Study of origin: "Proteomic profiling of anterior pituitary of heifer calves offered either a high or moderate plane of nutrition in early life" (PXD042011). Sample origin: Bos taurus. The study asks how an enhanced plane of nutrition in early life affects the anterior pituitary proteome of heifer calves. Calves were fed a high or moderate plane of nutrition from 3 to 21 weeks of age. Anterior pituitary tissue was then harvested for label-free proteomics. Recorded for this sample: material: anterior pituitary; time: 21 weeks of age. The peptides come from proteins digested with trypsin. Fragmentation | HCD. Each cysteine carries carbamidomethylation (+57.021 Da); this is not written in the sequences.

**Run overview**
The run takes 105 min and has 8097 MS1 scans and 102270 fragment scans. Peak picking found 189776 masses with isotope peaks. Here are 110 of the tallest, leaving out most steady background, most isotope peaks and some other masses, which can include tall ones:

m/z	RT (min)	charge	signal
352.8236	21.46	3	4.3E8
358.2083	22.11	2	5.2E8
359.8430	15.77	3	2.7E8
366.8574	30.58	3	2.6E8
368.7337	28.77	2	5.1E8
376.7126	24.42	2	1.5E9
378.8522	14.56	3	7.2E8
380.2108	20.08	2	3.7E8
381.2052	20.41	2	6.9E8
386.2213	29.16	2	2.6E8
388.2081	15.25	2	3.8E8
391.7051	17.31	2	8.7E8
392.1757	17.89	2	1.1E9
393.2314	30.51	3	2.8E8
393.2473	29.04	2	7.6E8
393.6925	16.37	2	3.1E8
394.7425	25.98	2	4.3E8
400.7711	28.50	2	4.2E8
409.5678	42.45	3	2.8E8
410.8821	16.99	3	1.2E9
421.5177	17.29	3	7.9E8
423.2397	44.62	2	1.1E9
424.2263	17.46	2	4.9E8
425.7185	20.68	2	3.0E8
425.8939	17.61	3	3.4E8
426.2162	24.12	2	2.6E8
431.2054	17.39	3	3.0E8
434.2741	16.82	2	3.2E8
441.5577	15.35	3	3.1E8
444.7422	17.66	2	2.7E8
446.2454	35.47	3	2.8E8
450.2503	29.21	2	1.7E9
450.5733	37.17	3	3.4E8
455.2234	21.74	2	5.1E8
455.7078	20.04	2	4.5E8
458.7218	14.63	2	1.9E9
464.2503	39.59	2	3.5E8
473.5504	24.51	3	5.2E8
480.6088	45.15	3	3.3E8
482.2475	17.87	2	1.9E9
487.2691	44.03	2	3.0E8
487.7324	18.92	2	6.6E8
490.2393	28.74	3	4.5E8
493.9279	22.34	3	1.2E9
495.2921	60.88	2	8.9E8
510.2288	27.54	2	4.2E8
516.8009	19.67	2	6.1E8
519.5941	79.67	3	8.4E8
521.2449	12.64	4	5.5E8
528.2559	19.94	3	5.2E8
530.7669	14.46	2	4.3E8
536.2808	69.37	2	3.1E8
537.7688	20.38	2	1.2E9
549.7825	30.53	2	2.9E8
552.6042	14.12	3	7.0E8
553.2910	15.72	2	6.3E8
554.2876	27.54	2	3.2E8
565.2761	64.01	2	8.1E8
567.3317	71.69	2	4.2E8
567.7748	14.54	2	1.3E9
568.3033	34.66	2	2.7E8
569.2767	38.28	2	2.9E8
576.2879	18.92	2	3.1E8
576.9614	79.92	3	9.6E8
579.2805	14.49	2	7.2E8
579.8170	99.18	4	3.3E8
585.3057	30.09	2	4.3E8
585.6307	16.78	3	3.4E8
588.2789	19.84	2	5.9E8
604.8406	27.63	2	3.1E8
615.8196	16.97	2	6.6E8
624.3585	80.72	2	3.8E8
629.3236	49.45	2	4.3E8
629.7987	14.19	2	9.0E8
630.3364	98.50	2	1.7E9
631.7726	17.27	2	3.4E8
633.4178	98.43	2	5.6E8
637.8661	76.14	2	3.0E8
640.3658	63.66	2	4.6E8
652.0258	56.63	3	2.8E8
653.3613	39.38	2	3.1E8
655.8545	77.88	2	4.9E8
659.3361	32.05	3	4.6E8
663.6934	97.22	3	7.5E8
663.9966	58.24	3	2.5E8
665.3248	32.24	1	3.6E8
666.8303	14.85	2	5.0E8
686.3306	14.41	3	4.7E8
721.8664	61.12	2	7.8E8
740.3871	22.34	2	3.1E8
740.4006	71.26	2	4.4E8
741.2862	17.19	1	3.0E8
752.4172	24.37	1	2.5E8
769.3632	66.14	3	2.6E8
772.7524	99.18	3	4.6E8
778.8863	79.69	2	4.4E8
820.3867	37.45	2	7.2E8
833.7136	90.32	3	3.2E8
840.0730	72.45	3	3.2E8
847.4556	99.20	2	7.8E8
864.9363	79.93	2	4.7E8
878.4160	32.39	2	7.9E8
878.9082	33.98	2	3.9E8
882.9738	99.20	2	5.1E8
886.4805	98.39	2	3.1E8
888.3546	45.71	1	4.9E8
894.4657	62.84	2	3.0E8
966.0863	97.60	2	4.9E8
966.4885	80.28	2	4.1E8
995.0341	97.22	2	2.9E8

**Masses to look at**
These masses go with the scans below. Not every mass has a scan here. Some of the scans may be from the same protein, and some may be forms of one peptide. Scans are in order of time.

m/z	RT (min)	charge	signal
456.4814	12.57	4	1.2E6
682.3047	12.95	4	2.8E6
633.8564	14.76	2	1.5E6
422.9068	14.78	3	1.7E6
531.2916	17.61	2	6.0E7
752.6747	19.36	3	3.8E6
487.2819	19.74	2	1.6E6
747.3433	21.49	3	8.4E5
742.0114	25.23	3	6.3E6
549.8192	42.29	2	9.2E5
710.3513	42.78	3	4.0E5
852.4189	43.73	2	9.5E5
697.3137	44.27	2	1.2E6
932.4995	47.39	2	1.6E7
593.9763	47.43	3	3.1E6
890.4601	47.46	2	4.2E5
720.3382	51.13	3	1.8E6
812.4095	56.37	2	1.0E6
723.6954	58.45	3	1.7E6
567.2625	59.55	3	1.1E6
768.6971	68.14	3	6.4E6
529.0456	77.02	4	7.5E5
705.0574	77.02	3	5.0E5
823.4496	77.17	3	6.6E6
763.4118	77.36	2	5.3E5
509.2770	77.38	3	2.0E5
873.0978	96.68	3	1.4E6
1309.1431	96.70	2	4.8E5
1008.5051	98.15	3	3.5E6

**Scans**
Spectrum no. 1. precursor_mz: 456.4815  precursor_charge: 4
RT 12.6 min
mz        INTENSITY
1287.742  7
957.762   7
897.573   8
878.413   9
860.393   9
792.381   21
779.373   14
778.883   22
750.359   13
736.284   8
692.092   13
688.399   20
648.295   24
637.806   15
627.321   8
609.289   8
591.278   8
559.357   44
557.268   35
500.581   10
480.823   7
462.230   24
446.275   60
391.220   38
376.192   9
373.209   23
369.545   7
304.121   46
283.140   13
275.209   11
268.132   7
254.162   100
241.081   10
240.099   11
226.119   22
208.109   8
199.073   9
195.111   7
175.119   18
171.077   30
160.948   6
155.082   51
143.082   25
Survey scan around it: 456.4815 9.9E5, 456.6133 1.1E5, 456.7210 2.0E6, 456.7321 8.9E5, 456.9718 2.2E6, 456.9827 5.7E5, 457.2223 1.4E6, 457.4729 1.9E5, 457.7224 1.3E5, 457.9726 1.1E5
Assignments:
275.209 y(2) +KK
446.275 y(4) +GN
559.357 y(5) +I
688.399 y(6) +E
254.162 b(2) +RP
391.220 b(3) +H
878.413 b(8)
373.209 b(3)-H2O
Sequences that fit: {"RPHPESSSEQEIGNKK": 0.90}

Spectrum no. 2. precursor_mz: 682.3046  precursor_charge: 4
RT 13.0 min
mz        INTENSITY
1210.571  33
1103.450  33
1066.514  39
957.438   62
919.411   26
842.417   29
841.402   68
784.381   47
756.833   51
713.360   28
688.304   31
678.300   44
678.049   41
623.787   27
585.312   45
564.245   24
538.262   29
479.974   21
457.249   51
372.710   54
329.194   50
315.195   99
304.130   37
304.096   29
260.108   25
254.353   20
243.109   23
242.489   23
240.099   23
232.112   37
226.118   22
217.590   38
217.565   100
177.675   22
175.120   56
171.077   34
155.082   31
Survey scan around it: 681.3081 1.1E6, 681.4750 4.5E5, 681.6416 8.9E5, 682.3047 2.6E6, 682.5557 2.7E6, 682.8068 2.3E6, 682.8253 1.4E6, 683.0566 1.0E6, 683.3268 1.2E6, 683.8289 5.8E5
Assignments:
175.120 y(1) +R
315.195 y(5)²⁺
372.710 y(6)²⁺ +D
623.787 y(10)²⁺
688.304 y(11)²⁺ +E
756.833 y(12)²⁺ +H
329.194 b(3) +RTA
457.249 b(4) +Q
585.312 b(5) +Q
713.360 b(6) +Q
842.417 b(7) +E
957.438 b(8) +D
678.049 p-NH3⁴⁺
678.300 p-NH3⁴⁺+i
Sequences that fit: {"RTAQQQEDQEHEEEEDDQAVRR": 0.99}

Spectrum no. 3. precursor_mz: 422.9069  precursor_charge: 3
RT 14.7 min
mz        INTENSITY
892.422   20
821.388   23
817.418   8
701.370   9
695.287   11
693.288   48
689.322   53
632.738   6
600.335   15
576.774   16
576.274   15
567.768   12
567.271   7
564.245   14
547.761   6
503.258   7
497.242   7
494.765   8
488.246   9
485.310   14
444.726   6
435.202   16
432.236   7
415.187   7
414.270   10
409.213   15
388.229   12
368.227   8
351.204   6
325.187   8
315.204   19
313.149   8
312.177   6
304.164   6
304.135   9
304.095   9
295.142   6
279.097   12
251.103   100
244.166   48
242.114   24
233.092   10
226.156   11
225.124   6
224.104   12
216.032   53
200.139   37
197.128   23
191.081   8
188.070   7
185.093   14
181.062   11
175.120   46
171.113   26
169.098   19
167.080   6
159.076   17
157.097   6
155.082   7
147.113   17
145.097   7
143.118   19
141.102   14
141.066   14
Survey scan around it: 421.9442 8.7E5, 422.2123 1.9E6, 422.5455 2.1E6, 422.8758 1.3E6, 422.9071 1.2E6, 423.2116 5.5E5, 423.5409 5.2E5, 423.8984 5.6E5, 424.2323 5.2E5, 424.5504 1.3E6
Assignments:
147.113 y(1) +K
244.166 y(2) +P
315.204 y(3) +A
414.270 y(4) +V
485.310 y(5) +A
600.335 y(6) +D
701.370 y(7) +T
200.139 b(2) +AK
368.227 b(4) +PA
226.156 y(2)-H2O
351.204 b(4)-NH3
325.187 b(7)-H2O²⁺
Sequences that fit: {"AKPAPTTDAVAPK": 0.99}

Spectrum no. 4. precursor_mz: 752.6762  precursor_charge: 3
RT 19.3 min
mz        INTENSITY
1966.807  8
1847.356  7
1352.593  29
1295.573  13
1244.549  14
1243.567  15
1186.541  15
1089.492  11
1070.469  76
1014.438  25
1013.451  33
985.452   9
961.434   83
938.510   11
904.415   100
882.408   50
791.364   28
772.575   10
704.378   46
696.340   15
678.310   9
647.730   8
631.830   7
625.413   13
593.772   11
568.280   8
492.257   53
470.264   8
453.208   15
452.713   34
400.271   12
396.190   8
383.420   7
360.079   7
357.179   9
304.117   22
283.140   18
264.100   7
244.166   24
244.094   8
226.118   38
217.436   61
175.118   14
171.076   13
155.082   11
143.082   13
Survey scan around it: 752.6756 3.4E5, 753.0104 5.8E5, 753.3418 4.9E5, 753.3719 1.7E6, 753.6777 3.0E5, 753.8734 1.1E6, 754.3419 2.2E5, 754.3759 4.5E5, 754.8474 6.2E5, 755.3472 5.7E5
Assignments:
175.118 y(1) +R
492.257 y(4) +P(ox)GF
678.310 y(6) +GE
791.364 y(7) +P(ox)
396.190 y(7)²⁺
904.415 y(8) +P(ox)
452.713 y(8)²⁺
961.434 y(9) +G
1089.492 y(10) +Q
1186.541 y(11) +P
593.772 y(11)²⁺
1243.567 y(12) +G
568.280 b(6)
696.340 b(7) +Q
882.408 b(9) +GE
1013.451 b(10) +M
1070.469 b(11) +G
1295.573 b(13) +PQ
1352.593 b(14) +G
985.452 a(10)
143.082 internal-GP(ox)-CO
155.082 internal-GP
171.076 internal-GP(ox)
226.118 internal-PQ
283.140 internal-GPQ
Sequences that fit: {"RGP(ox)P(ox)GAQGEMGPQGP(ox)P(ox)GEP(ox)GFR": 0.70}

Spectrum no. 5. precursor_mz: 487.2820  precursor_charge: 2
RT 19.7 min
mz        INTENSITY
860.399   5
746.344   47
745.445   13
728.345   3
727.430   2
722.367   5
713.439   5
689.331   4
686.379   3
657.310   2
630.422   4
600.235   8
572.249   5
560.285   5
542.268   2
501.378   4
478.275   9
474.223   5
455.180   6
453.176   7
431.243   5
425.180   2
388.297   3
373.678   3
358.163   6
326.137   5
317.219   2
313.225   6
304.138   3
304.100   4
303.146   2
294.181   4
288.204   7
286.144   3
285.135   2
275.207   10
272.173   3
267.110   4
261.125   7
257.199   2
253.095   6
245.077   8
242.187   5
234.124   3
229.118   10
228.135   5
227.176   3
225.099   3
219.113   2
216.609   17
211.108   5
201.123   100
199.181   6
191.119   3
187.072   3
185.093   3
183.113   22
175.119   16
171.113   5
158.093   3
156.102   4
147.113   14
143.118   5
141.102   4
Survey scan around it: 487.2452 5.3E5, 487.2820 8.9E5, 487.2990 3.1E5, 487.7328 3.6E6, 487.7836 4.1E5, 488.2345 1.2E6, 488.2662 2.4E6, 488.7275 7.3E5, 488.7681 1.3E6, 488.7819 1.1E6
Assignments:
147.113 y(1) +K
275.207 y(2) +K
388.297 y(3) +I
501.378 y(4) +L
630.422 y(5) +E
745.445 y(6) +D
229.118 b(2) +EV
257.199 y(2)-H2O
727.430 y(6)-H2O
211.108 b(2)-H2O
326.137 b(3)-H2O
455.180 b(4)-H2O
201.123 a(2)
478.275 p-H2O²⁺
358.163 internal-DEL
Sequences that fit: {"EVDELIKK": 0.99}

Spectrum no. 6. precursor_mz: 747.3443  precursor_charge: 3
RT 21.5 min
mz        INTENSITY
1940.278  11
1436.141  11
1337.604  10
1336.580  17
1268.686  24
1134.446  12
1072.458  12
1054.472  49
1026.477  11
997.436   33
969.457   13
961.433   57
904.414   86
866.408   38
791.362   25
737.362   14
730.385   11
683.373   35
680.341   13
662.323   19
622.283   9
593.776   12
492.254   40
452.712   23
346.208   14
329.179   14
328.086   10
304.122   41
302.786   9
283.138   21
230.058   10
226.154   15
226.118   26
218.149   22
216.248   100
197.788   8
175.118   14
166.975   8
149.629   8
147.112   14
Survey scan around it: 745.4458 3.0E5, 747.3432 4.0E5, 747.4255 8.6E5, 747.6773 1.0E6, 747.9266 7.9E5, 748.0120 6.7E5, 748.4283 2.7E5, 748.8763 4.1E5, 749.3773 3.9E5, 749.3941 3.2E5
Assignments:
175.118 y(1) +R
492.254 y(4) +P(ox)GF
791.362 y(7) +P(ox)GE
904.414 y(8) +P(ox)
452.712 y(8)²⁺
961.433 y(9) +G
593.776 y(11)²⁺ +PQ
622.283 y(12)²⁺ +G
680.341 b(7)
737.362 b(8) +G
866.408 b(9) +E
997.436 b(10) +M
1054.472 b(11) +G
1336.580 b(14) +PQG
1072.458 y(10)-NH3
969.457 a(10)
1026.477 a(11)
226.118 internal-PQ
283.138 internal-GPQ
Sequences that fit: {"RGPP(ox)GAQGEMGPQGP(ox)P(ox)GEP(ox)GFR": 0.35}

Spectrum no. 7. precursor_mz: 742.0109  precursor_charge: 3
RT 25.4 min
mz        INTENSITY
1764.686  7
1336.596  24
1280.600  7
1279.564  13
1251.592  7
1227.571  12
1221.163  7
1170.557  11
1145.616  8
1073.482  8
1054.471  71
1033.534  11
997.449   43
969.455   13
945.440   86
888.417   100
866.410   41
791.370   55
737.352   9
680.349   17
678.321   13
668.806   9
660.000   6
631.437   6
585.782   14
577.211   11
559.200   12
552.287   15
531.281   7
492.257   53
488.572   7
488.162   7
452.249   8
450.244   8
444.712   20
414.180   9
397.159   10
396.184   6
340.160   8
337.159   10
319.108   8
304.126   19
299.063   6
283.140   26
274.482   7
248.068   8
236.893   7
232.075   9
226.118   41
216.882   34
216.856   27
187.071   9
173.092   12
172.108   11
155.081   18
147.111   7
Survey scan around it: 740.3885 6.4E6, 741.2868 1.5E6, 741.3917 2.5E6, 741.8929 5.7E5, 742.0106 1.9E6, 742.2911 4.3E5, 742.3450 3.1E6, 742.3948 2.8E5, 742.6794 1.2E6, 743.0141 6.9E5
Assignments:
492.257 y(4)
678.321 y(6) +GE
791.370 y(7) +P(ox)
396.184 y(7)²⁺
888.417 y(8) +P
444.712 y(8)²⁺
945.440 y(9) +G
1073.482 y(10) +Q
1170.557 y(11) +P
585.782 y(11)²⁺
1227.571 y(12) +G
552.287 b(6)
680.349 b(7) +Q
866.410 b(9) +GE
997.449 b(10) +M
1054.471 b(11) +G
1279.564 b(13) +PQ
1336.596 b(14) +G
668.806 b(14)²⁺
969.455 a(10)
1251.592 a(13)
155.081 internal-GP
187.071 internal-GE
226.118 internal-PQ
283.140 internal-GPQ
340.160 internal-GPQG
414.180 internal-MGPQ
Sequences that fit: {"RGPP(ox)GAQGEMGPQGPP(ox)GEP(ox)GFR": 0.70}

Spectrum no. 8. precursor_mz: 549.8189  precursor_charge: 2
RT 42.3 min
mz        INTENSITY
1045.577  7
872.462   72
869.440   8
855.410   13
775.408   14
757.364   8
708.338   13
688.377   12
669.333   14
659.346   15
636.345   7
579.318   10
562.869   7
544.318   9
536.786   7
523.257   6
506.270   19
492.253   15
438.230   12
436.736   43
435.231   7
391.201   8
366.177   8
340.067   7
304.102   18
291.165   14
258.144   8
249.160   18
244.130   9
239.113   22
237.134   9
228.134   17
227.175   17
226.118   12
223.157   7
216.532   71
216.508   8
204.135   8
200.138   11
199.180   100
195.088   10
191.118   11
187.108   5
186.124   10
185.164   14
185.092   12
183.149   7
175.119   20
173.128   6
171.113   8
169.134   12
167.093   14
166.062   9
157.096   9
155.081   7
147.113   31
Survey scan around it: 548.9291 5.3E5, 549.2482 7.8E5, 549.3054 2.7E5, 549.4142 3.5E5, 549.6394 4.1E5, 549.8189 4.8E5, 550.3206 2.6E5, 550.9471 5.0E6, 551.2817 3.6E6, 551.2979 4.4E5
Assignments:
147.113 y(1) +K
204.135 y(2) +G
438.230 y(4) +AY
688.377 y(6) +HL
775.408 y(7) +S
872.462 y(8) +P
436.736 y(8)²⁺
227.175 b(2) +II
186.124 y(2)-H2O
187.108 y(2)-NH3
199.180 a(2)
506.270 internal-PSHLA
669.333 internal-PSHLAY
Sequences that fit: {"IIPSHLAYGK": 0.99}

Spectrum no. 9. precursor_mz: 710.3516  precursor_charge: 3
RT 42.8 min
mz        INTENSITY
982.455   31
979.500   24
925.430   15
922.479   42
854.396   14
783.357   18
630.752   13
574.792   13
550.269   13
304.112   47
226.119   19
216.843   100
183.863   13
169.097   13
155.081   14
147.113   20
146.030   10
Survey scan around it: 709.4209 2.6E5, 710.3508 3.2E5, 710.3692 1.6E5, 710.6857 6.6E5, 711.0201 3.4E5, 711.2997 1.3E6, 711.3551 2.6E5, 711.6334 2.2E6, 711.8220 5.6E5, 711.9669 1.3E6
Assignments:
922.479 y(8)
979.500 y(9) +G
783.357 b(7)
854.396 b(8) +A
925.430 b(9) +A
982.455 b(10) +G
226.119 internal-AGP
Sequences that fit: {"REEEPAAAAGPAGPGPYGYIR": 0.90}

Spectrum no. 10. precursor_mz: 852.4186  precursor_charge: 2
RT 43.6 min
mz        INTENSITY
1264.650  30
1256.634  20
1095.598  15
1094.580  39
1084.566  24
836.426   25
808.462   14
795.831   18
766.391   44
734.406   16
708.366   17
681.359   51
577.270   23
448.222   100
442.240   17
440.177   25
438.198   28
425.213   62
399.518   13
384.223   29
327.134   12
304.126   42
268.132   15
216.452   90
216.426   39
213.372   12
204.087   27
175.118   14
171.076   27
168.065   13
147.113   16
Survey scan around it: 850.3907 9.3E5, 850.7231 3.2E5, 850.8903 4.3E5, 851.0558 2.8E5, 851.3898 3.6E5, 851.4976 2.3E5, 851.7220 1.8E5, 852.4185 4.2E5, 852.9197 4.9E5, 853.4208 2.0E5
Assignments:
147.113 y(1) +K
448.222 y(4) +P(ox)GM
577.270 y(5) +E
1094.580 y(10)
1264.650 y(12) +P(ox)G
681.359 y(13)²⁺ +P
766.391 y(15)²⁺ +P(ox)G
440.177 b(5)
1256.634 b(13)
442.240 y(8)-NH3²⁺
438.198 internal-P(ox)GPP(ox)G
Sequences that fit: {"GDP(ox)GPP(ox)GPPPLIEP(ox)GMK": 0.35}

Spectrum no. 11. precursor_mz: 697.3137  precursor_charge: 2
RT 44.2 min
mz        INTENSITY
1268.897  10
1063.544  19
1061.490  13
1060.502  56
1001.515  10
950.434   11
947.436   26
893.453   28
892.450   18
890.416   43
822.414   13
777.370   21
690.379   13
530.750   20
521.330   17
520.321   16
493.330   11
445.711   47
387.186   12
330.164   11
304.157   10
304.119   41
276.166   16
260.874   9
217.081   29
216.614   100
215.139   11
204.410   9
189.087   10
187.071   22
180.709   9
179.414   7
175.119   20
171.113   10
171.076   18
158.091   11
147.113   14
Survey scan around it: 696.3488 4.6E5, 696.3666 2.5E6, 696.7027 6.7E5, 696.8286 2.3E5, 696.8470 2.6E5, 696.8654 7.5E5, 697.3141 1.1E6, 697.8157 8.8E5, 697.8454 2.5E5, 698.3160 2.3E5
Assignments:
175.119 y(1) +R
777.370 y(7)
890.416 y(8) +P(ox)
445.711 y(8)²⁺
947.436 y(9) +G
530.750 y(10)²⁺ +P(ox)
187.071 b(2) +EG
158.091 y(1)-NH3
Sequences that fit: {"EGFP(ox)GP(ox)P(ox)GFMGPR": 0.60, "EGFP(ox)GP(ox)PGFM(ox)GPR": 0.10}
The peaks do not settle the modification site.

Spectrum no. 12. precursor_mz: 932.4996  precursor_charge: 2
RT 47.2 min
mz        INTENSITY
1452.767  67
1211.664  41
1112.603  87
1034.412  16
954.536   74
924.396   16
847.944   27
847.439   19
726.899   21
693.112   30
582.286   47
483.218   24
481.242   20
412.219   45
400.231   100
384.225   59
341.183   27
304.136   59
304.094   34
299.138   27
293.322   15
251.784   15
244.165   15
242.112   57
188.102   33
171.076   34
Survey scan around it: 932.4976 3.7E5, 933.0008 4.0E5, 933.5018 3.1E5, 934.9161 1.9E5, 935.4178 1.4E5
Assignments:
400.231 y(3) +PQR
954.536 y(9)
1112.603 y(11) +GT
1211.664 y(12) +V
1452.767 y(15) +P(ox)GA
726.899 y(15)²⁺
847.439 y(18)²⁺ +P(ox)GA
341.183 b(4)
412.219 b(5) +A
582.286 b(7) +P(ox)G
384.225 a(5)
171.076 internal-P(ox)G
242.112 internal-P(ox)GA
483.218 internal-P(ox)GAP(ox)GA
847.944 y(18)²⁺+i
Sequences that fit: {"GLP(ox)GAP(ox)GAVGTP(ox)GITGIPQR": 0.40}

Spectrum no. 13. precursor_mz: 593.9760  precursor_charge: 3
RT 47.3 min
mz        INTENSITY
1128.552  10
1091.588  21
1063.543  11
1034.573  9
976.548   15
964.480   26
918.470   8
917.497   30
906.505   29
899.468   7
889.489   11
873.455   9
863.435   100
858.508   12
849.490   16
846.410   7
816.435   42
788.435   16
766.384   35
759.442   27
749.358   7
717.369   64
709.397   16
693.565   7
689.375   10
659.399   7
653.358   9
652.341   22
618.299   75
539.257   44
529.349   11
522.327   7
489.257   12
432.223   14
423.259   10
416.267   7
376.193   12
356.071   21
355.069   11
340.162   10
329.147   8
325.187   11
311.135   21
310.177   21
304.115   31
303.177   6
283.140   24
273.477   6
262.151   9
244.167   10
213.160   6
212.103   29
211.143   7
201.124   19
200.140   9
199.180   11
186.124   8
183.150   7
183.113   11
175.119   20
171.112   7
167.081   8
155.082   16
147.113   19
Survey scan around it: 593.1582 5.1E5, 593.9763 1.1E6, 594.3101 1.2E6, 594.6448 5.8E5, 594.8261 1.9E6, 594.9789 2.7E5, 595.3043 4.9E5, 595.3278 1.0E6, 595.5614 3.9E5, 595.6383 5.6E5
Assignments:
175.119 y(1) +R
262.151 y(2) +S
376.193 y(3) +N
539.257 y(4) +Y
652.341 y(5) +I
766.384 y(6) +N
863.435 y(7) +P
432.223 y(7)²⁺
964.480 y(8) +T
1063.543 y(9) +V
489.257 b(4)
618.299 b(5) +E
717.369 b(6) +V
816.435 b(7) +V
749.358 y(6)-NH3
846.410 y(7)-NH3
899.468 b(8)-H2O
689.375 a(6)
788.435 a(7)
183.113 internal-VT-H2O
201.124 internal-VT
212.103 internal-PN
325.187 internal-PNI
Sequences that fit: {"RGFQEVVTPNIYNSR": 0.99}

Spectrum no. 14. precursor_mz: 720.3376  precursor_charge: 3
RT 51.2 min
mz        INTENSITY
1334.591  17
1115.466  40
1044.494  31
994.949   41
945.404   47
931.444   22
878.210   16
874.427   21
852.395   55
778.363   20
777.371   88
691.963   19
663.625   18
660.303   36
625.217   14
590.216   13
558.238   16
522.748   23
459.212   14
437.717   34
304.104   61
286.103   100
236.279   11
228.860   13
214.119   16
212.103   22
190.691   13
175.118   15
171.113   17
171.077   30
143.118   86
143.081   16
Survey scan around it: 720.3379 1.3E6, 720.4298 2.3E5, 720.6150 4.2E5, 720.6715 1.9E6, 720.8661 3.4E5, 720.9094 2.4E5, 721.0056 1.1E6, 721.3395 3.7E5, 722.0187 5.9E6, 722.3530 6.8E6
Assignments:
175.118 y(1) +R
777.371 y(7)
874.427 y(8) +P
437.717 y(8)²⁺
931.444 y(9) +G
1044.494 y(10) +P(ox)
522.748 y(10)²⁺
852.395 y(16)²⁺
994.949 y(19)²⁺ +P(ox)GD
171.113 b(2) +GL
143.118 a(2)
143.081 internal-P(ox)G-CO
171.077 internal-P(ox)G
286.103 internal-P(ox)GD
Sequences that fit: {"GLP(ox)GDP(ox)GREGFP(ox)GPP(ox)GFMGPR": 0.35}

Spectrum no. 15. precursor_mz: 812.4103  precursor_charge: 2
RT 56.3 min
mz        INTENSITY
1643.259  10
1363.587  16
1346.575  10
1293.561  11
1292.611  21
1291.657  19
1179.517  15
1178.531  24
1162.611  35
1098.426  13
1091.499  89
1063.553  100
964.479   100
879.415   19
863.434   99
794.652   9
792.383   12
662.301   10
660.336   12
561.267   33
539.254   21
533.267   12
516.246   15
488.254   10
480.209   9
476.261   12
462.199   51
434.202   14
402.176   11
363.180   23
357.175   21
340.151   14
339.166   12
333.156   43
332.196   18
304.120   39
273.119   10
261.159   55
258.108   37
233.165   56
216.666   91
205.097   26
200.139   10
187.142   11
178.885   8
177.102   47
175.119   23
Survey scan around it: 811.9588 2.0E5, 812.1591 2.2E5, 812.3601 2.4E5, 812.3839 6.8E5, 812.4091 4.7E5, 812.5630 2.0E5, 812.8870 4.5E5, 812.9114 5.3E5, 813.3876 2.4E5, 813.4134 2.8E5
Relative to scan 13, this peptide measures about 156.10 Da lighter. The peaks in common include scan 13's y(1), y(4), y(7), y(8) and y(9). Shifted by that mass: that scan's b(4) to 333.156 (b(3) here), b(5) to 462.199 (b(4) here), b(6) to 561.267 (b(5) here), b(7) to 660.336 (b(6) here).
Assignments:
175.119 y(1) +R
539.254 y(4) +YNS
863.434 y(7) +PNI
964.479 y(8) +T
1063.553 y(9) +V
1162.611 y(10) +V
1291.657 y(11) +E
205.097 b(2) +GF
333.156 b(3) +Q
462.199 b(4) +E
561.267 b(5) +V
660.336 b(6) +V
177.102 a(2)
434.202 a(4)
258.108 internal-QE
339.166 internal-QEV-H2O
357.175 internal-QEV
Sequences that fit: {"GFQEVVTPNIYNSR": 0.99}
Further peaks fit a co-eluting peptide: IFANSPDSGCVLGMR (2+, m/z 812.38): b(2) 261.159, b(3) 332.196, y(3) 363.180, y(4) 476.261, b(5) 533.267, y(7) 792.383, y(8) 879.415, y(10) 1091.499, y(11) 1178.531

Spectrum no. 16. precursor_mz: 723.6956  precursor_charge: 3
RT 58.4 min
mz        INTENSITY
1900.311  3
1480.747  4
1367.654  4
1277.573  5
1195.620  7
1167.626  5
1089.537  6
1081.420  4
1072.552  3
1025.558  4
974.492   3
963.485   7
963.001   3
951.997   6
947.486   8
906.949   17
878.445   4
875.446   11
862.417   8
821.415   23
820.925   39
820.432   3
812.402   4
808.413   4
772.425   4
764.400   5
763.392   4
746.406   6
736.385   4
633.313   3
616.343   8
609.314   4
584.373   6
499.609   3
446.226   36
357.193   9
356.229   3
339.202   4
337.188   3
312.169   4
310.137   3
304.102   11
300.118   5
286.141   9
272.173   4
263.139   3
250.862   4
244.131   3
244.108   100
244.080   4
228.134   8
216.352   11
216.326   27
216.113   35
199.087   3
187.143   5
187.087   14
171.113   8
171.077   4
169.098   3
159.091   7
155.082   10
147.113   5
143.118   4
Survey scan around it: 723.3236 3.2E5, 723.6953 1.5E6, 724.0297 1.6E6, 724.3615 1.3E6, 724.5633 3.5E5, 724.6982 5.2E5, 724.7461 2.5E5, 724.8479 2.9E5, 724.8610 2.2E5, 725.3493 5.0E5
Assignments:
147.113 y(1) +K
446.226 y(4) +P(ox)GE
763.392 y(7) +FGL
764.400 y(15)²⁺
820.925 y(16)²⁺ +P(ox)
878.445 y(17)²⁺ +D
906.949 y(18)²⁺ +G
963.485 y(19)²⁺ +I
244.108 b(2) +GW
357.193 b(3) +I
812.402 y(16)-NH3²⁺
216.113 a(2)
143.118 internal-IG-CO
155.082 internal-GP
171.077 internal-P(ox)G
171.113 internal-IG
286.141 internal-IGD
300.118 internal-P(ox)GE
609.314 internal-P(ox)GPQGR
159.091 imm. W
Sequences that fit: {"GWIGDP(ox)GPQGRP(ox)GVFGLP(ox)GEK": 0.35}

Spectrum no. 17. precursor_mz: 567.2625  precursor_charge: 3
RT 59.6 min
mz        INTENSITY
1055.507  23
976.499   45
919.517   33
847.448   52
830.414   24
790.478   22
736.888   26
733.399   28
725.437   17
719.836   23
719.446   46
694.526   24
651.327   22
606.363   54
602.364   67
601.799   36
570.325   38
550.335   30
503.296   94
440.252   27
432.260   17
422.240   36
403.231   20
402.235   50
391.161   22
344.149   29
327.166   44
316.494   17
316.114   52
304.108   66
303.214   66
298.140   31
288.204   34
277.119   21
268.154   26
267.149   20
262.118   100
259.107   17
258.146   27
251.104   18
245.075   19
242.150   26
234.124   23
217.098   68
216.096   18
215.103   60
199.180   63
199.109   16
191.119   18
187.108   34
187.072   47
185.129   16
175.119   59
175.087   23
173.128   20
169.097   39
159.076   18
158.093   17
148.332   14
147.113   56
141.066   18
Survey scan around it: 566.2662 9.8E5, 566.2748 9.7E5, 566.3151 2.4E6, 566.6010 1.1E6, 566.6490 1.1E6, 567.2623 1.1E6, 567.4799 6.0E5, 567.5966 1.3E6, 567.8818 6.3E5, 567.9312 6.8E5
Assignments:
175.119 y(1) +R
303.214 y(2) +K
432.260 y(3) +E
503.296 y(4) +A
602.364 y(5) +V
733.399 y(6) +M
847.448 y(7) +N
976.499 y(8) +E
719.836 y(12)²⁺
262.118 b(2) +FN
158.093 y(1)-NH3
830.414 y(7)-NH3
234.124 a(2)
316.114 internal-ADE
391.161 internal-FEN
Sequences that fit: {"FNADEFENMVAEKR": 0.99}
Further peaks fit a co-eluting peptide: VDEAIALFQK (2+, m/z 567.31): y(1) 147.113, b(2) 215.103, b(3) 344.149, y(3) 422.240, y(5) 606.363, y(6) 719.446

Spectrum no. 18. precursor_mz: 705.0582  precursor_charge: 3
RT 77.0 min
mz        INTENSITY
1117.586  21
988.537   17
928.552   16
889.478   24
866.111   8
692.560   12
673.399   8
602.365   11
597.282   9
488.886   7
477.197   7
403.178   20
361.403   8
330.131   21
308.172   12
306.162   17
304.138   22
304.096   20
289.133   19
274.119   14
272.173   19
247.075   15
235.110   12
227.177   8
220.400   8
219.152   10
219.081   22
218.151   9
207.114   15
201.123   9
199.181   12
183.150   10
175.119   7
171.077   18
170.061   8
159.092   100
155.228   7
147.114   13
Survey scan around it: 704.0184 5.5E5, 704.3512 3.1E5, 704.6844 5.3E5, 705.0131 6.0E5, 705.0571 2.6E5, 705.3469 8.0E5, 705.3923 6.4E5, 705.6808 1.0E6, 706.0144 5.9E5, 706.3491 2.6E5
Assignments:
147.114 y(1) +K
218.151 y(2) +A
928.552 y(9)
308.172 b(3) +IGH
597.282 b(6) +TGM
201.123 y(2)-NH3
Sequences that fit: {"IGHTGMPIQHIVENVVAVAK": 0.90}

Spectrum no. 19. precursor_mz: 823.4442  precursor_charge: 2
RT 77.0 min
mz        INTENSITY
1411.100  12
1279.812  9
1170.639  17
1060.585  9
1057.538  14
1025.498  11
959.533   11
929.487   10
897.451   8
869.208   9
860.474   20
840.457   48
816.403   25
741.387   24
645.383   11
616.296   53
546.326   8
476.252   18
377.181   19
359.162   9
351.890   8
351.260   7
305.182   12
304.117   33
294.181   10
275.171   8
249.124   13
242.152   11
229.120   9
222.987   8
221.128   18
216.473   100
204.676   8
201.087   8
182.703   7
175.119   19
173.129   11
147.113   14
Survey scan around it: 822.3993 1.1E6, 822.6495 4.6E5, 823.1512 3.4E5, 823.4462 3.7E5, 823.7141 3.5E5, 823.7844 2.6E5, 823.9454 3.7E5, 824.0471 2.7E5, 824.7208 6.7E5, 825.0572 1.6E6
Assignments:
147.113 y(1) +K
275.171 y(2) +Q
616.296 y(5) +PED
816.403 y(7) +SL
929.487 y(8) +L
1057.538 y(9) +Q
1170.639 y(10) +I
249.124 b(2) +TF
377.181 b(3) +Q
476.252 b(4) +V
221.128 a(2)
Sequences that fit: {"TFQVIQLSLPEDQK": 0.99}

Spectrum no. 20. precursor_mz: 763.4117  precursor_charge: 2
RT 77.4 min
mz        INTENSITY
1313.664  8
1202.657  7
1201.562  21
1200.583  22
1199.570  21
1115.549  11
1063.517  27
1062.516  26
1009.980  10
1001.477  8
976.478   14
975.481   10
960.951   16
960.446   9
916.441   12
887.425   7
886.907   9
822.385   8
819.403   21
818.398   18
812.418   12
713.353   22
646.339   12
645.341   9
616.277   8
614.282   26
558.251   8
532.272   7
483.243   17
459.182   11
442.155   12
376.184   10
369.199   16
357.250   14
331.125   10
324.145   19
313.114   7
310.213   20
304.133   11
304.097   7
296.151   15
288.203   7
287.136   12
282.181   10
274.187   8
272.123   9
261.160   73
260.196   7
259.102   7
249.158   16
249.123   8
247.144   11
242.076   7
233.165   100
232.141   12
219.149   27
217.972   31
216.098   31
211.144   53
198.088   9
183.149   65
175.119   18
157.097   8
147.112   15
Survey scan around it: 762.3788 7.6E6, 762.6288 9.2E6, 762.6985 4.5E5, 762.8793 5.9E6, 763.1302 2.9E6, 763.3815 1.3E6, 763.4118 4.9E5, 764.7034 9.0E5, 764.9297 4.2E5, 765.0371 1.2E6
Assignments:
147.112 y(1) +K
260.196 y(2) +I
357.250 y(3) +P
1202.657 y(10)
324.145 b(2) +HW
296.151 a(2)
Sequences that fit: {"HWQEITFNLPIK": 0.90}

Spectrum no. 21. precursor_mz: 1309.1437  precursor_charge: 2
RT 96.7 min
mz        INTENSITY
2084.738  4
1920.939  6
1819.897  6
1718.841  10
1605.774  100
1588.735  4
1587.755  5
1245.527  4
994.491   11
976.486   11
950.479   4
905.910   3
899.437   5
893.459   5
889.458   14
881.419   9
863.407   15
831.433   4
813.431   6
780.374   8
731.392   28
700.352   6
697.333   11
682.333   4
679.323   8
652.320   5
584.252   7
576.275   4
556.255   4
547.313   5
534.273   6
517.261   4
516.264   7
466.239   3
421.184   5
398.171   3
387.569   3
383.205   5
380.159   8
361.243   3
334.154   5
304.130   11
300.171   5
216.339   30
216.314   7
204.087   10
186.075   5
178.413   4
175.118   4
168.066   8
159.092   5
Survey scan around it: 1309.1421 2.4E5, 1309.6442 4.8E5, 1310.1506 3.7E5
Assignments:
361.243 y(3) +TLK
547.313 y(5) +AD
731.392 y(7) +PS
889.458 y(9) +GT
1605.774 y(15)
1718.841 y(16) +I
1819.897 y(17) +T
1920.939 y(18) +T
398.171 b(3) +YSF
584.252 b(4) +W
697.333 b(5) +L
899.437 b(7) +TT
1587.755 y(15)-H2O
1588.735 y(15)-NH3
380.159 b(3)-H2O
679.323 b(5)-H2O
780.374 b(6)-H2O
881.419 b(7)-H2O
994.491 b(8)-H2O
556.255 a(4)
300.171 internal-WL
334.154 internal-FW
421.184 internal-SFW
534.273 internal-SFWL
159.092 imm. W
Sequences that fit: {"YSFWLTTIPEQSFQGTPSADTLK": 0.90}

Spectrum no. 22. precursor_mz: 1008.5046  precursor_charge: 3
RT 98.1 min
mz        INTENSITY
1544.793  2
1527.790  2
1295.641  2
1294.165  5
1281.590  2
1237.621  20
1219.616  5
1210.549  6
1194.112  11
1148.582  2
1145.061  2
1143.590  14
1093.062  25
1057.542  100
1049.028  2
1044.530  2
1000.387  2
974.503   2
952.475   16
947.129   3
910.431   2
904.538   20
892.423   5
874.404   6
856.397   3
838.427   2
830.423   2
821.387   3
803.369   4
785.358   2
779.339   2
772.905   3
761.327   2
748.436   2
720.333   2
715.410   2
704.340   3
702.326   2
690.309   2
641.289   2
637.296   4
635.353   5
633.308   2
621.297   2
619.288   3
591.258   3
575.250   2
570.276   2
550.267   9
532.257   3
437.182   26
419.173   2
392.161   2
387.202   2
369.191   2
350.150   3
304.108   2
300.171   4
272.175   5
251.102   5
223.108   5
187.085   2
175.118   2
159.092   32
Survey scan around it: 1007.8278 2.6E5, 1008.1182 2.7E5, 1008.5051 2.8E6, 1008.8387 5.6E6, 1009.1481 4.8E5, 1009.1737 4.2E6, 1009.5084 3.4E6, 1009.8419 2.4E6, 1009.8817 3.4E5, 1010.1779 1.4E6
Assignments:
175.118 y(1) +R
635.353 y(5)
904.538 y(7) +IR
1544.793 y(13)
772.905 y(13)²⁺
838.427 y(14)²⁺ +M
952.475 y(16)²⁺ +PM
1057.542 y(18)²⁺ +PL
1093.062 y(19)²⁺ +A
1143.590 y(20)²⁺ +T
1194.112 y(21)²⁺ +T
1237.621 y(22)²⁺ +S
1294.165 y(23)²⁺ +L
251.102 b(2) +SY
437.182 b(3) +W
550.267 b(4) +L
637.296 b(5) +S
910.431 b(8) +TTA
1527.790 y(13)-NH3
1049.028 y(18)-NH3²⁺
419.173 b(3)-H2O
532.257 b(4)-H2O
619.288 b(5)-H2O
720.333 b(6)-H2O
821.387 b(7)-H2O
892.423 b(8)-H2O
223.108 a(2)
272.175 internal-WL-CO
300.171 internal-WL
350.150 internal-YW
369.191 internal-WLS-H2O
387.202 internal-WLS
570.276 internal-PLPMM
159.092 imm. W
Sequences that fit: {"SYWLSTTAPLPMMPVAEEDIRPYISR": 0.99}

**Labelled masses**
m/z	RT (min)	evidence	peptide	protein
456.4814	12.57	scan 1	RPHPESSSEQEIGNKK	PDCD11
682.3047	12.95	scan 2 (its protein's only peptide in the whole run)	RTAQQQEDQEHEEEEDDQAVRR	IGBP1 (rests on one peptide)
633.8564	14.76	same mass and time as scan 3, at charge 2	AKPAPTTDAVAPK	RSL1D1
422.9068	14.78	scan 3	AKPAPTTDAVAPK	RSL1D1
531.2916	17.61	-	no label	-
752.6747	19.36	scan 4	RGP(ox)P(ox)GAQGEMGPQGP(ox)P(ox)GEP(ox)GFR (uncertain)	COL4A2, if the peptide is right
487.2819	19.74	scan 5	EVDELIKK	SBDS
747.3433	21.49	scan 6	RGPP(ox)GAQGEMGPQGP(ox)P(ox)GEP(ox)GFR (only a guess)	COL4A2, if the peptide is right
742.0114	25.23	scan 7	RGPP(ox)GAQGEMGPQGPP(ox)GEP(ox)GFR (uncertain)	COL4A2, if the peptide is right
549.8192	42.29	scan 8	IIPSHLAYGK	FKBP11
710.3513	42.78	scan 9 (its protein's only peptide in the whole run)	REEEPAAAAGPAGPGPYGYIR	TRMT2A (rests on one peptide)
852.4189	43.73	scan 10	GDP(ox)GPP(ox)GPPPLIEP(ox)GMK (only a guess)	COL4A2, if the peptide is right
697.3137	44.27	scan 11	EGFP(ox)GP(ox)P(ox)GFMGPR (uncertain)	COL4A2, if the peptide is right
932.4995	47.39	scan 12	GLP(ox)GAP(ox)GAVGTP(ox)GITGIPQR (only a guess)	COL4A2, if the peptide is right
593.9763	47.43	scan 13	RGFQEVVTPNIYNSR	TARS1
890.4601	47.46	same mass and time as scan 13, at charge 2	RGFQEVVTPNIYNSR	TARS1
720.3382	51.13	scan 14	GLP(ox)GDP(ox)GREGFP(ox)GPP(ox)GFMGPR (only a guess)	COL4A2, if the peptide is right
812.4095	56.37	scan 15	GFQEVVTPNIYNSR	TARS1
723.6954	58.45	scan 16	GWIGDP(ox)GPQGRP(ox)GVFGLP(ox)GEK (only a guess)	COL4A2, if the peptide is right
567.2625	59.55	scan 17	FNADEFENMVAEKR	RPL10
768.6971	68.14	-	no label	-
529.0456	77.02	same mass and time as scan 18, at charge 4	IGHTGMPIQHIVENVVAVAK	RSL1D1
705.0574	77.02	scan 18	IGHTGMPIQHIVENVVAVAK	RSL1D1
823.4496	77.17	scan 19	TFQVIQLSLPEDQK	FSTL5
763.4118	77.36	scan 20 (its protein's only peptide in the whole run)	HWQEITFNLPIK	ALG6 (rests on one peptide)
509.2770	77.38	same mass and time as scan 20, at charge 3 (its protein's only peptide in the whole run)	HWQEITFNLPIK	ALG6 (rests on one peptide)
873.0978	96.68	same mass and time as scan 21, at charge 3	YSFWLTTIPEQSFQGTPSADTLK	COL4A2
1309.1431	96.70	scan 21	YSFWLTTIPEQSFQGTPSADTLK	COL4A2
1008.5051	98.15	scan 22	SYWLSTTAPLPMMPVAEEDIRPYISR	COL4A2

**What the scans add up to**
- Scans 3 and 18: 2 peptides of Ribosomal L1 domain-containing protein 1 (RSL1D1, A4FV97). These scans cover residues 214-233 and 314-326 of its 482 residues.
- Scans 13 and 15: 2 peptides of Threonine--tRNA ligase 1, cytoplasmic (TARS1, Q3ZBV8). These scans cover residues 367-381 of its 723 residues.
- Scans 21 and 22: 2 peptides of Collagen type IV alpha 2 chain (COL4A2, F1N7Q7). These scans cover residues 1562-1587 and 1670-1692 of its 1710 residues. Scans 4, 6, 7, 10, 11, 12, 14 and 16 may belong here too.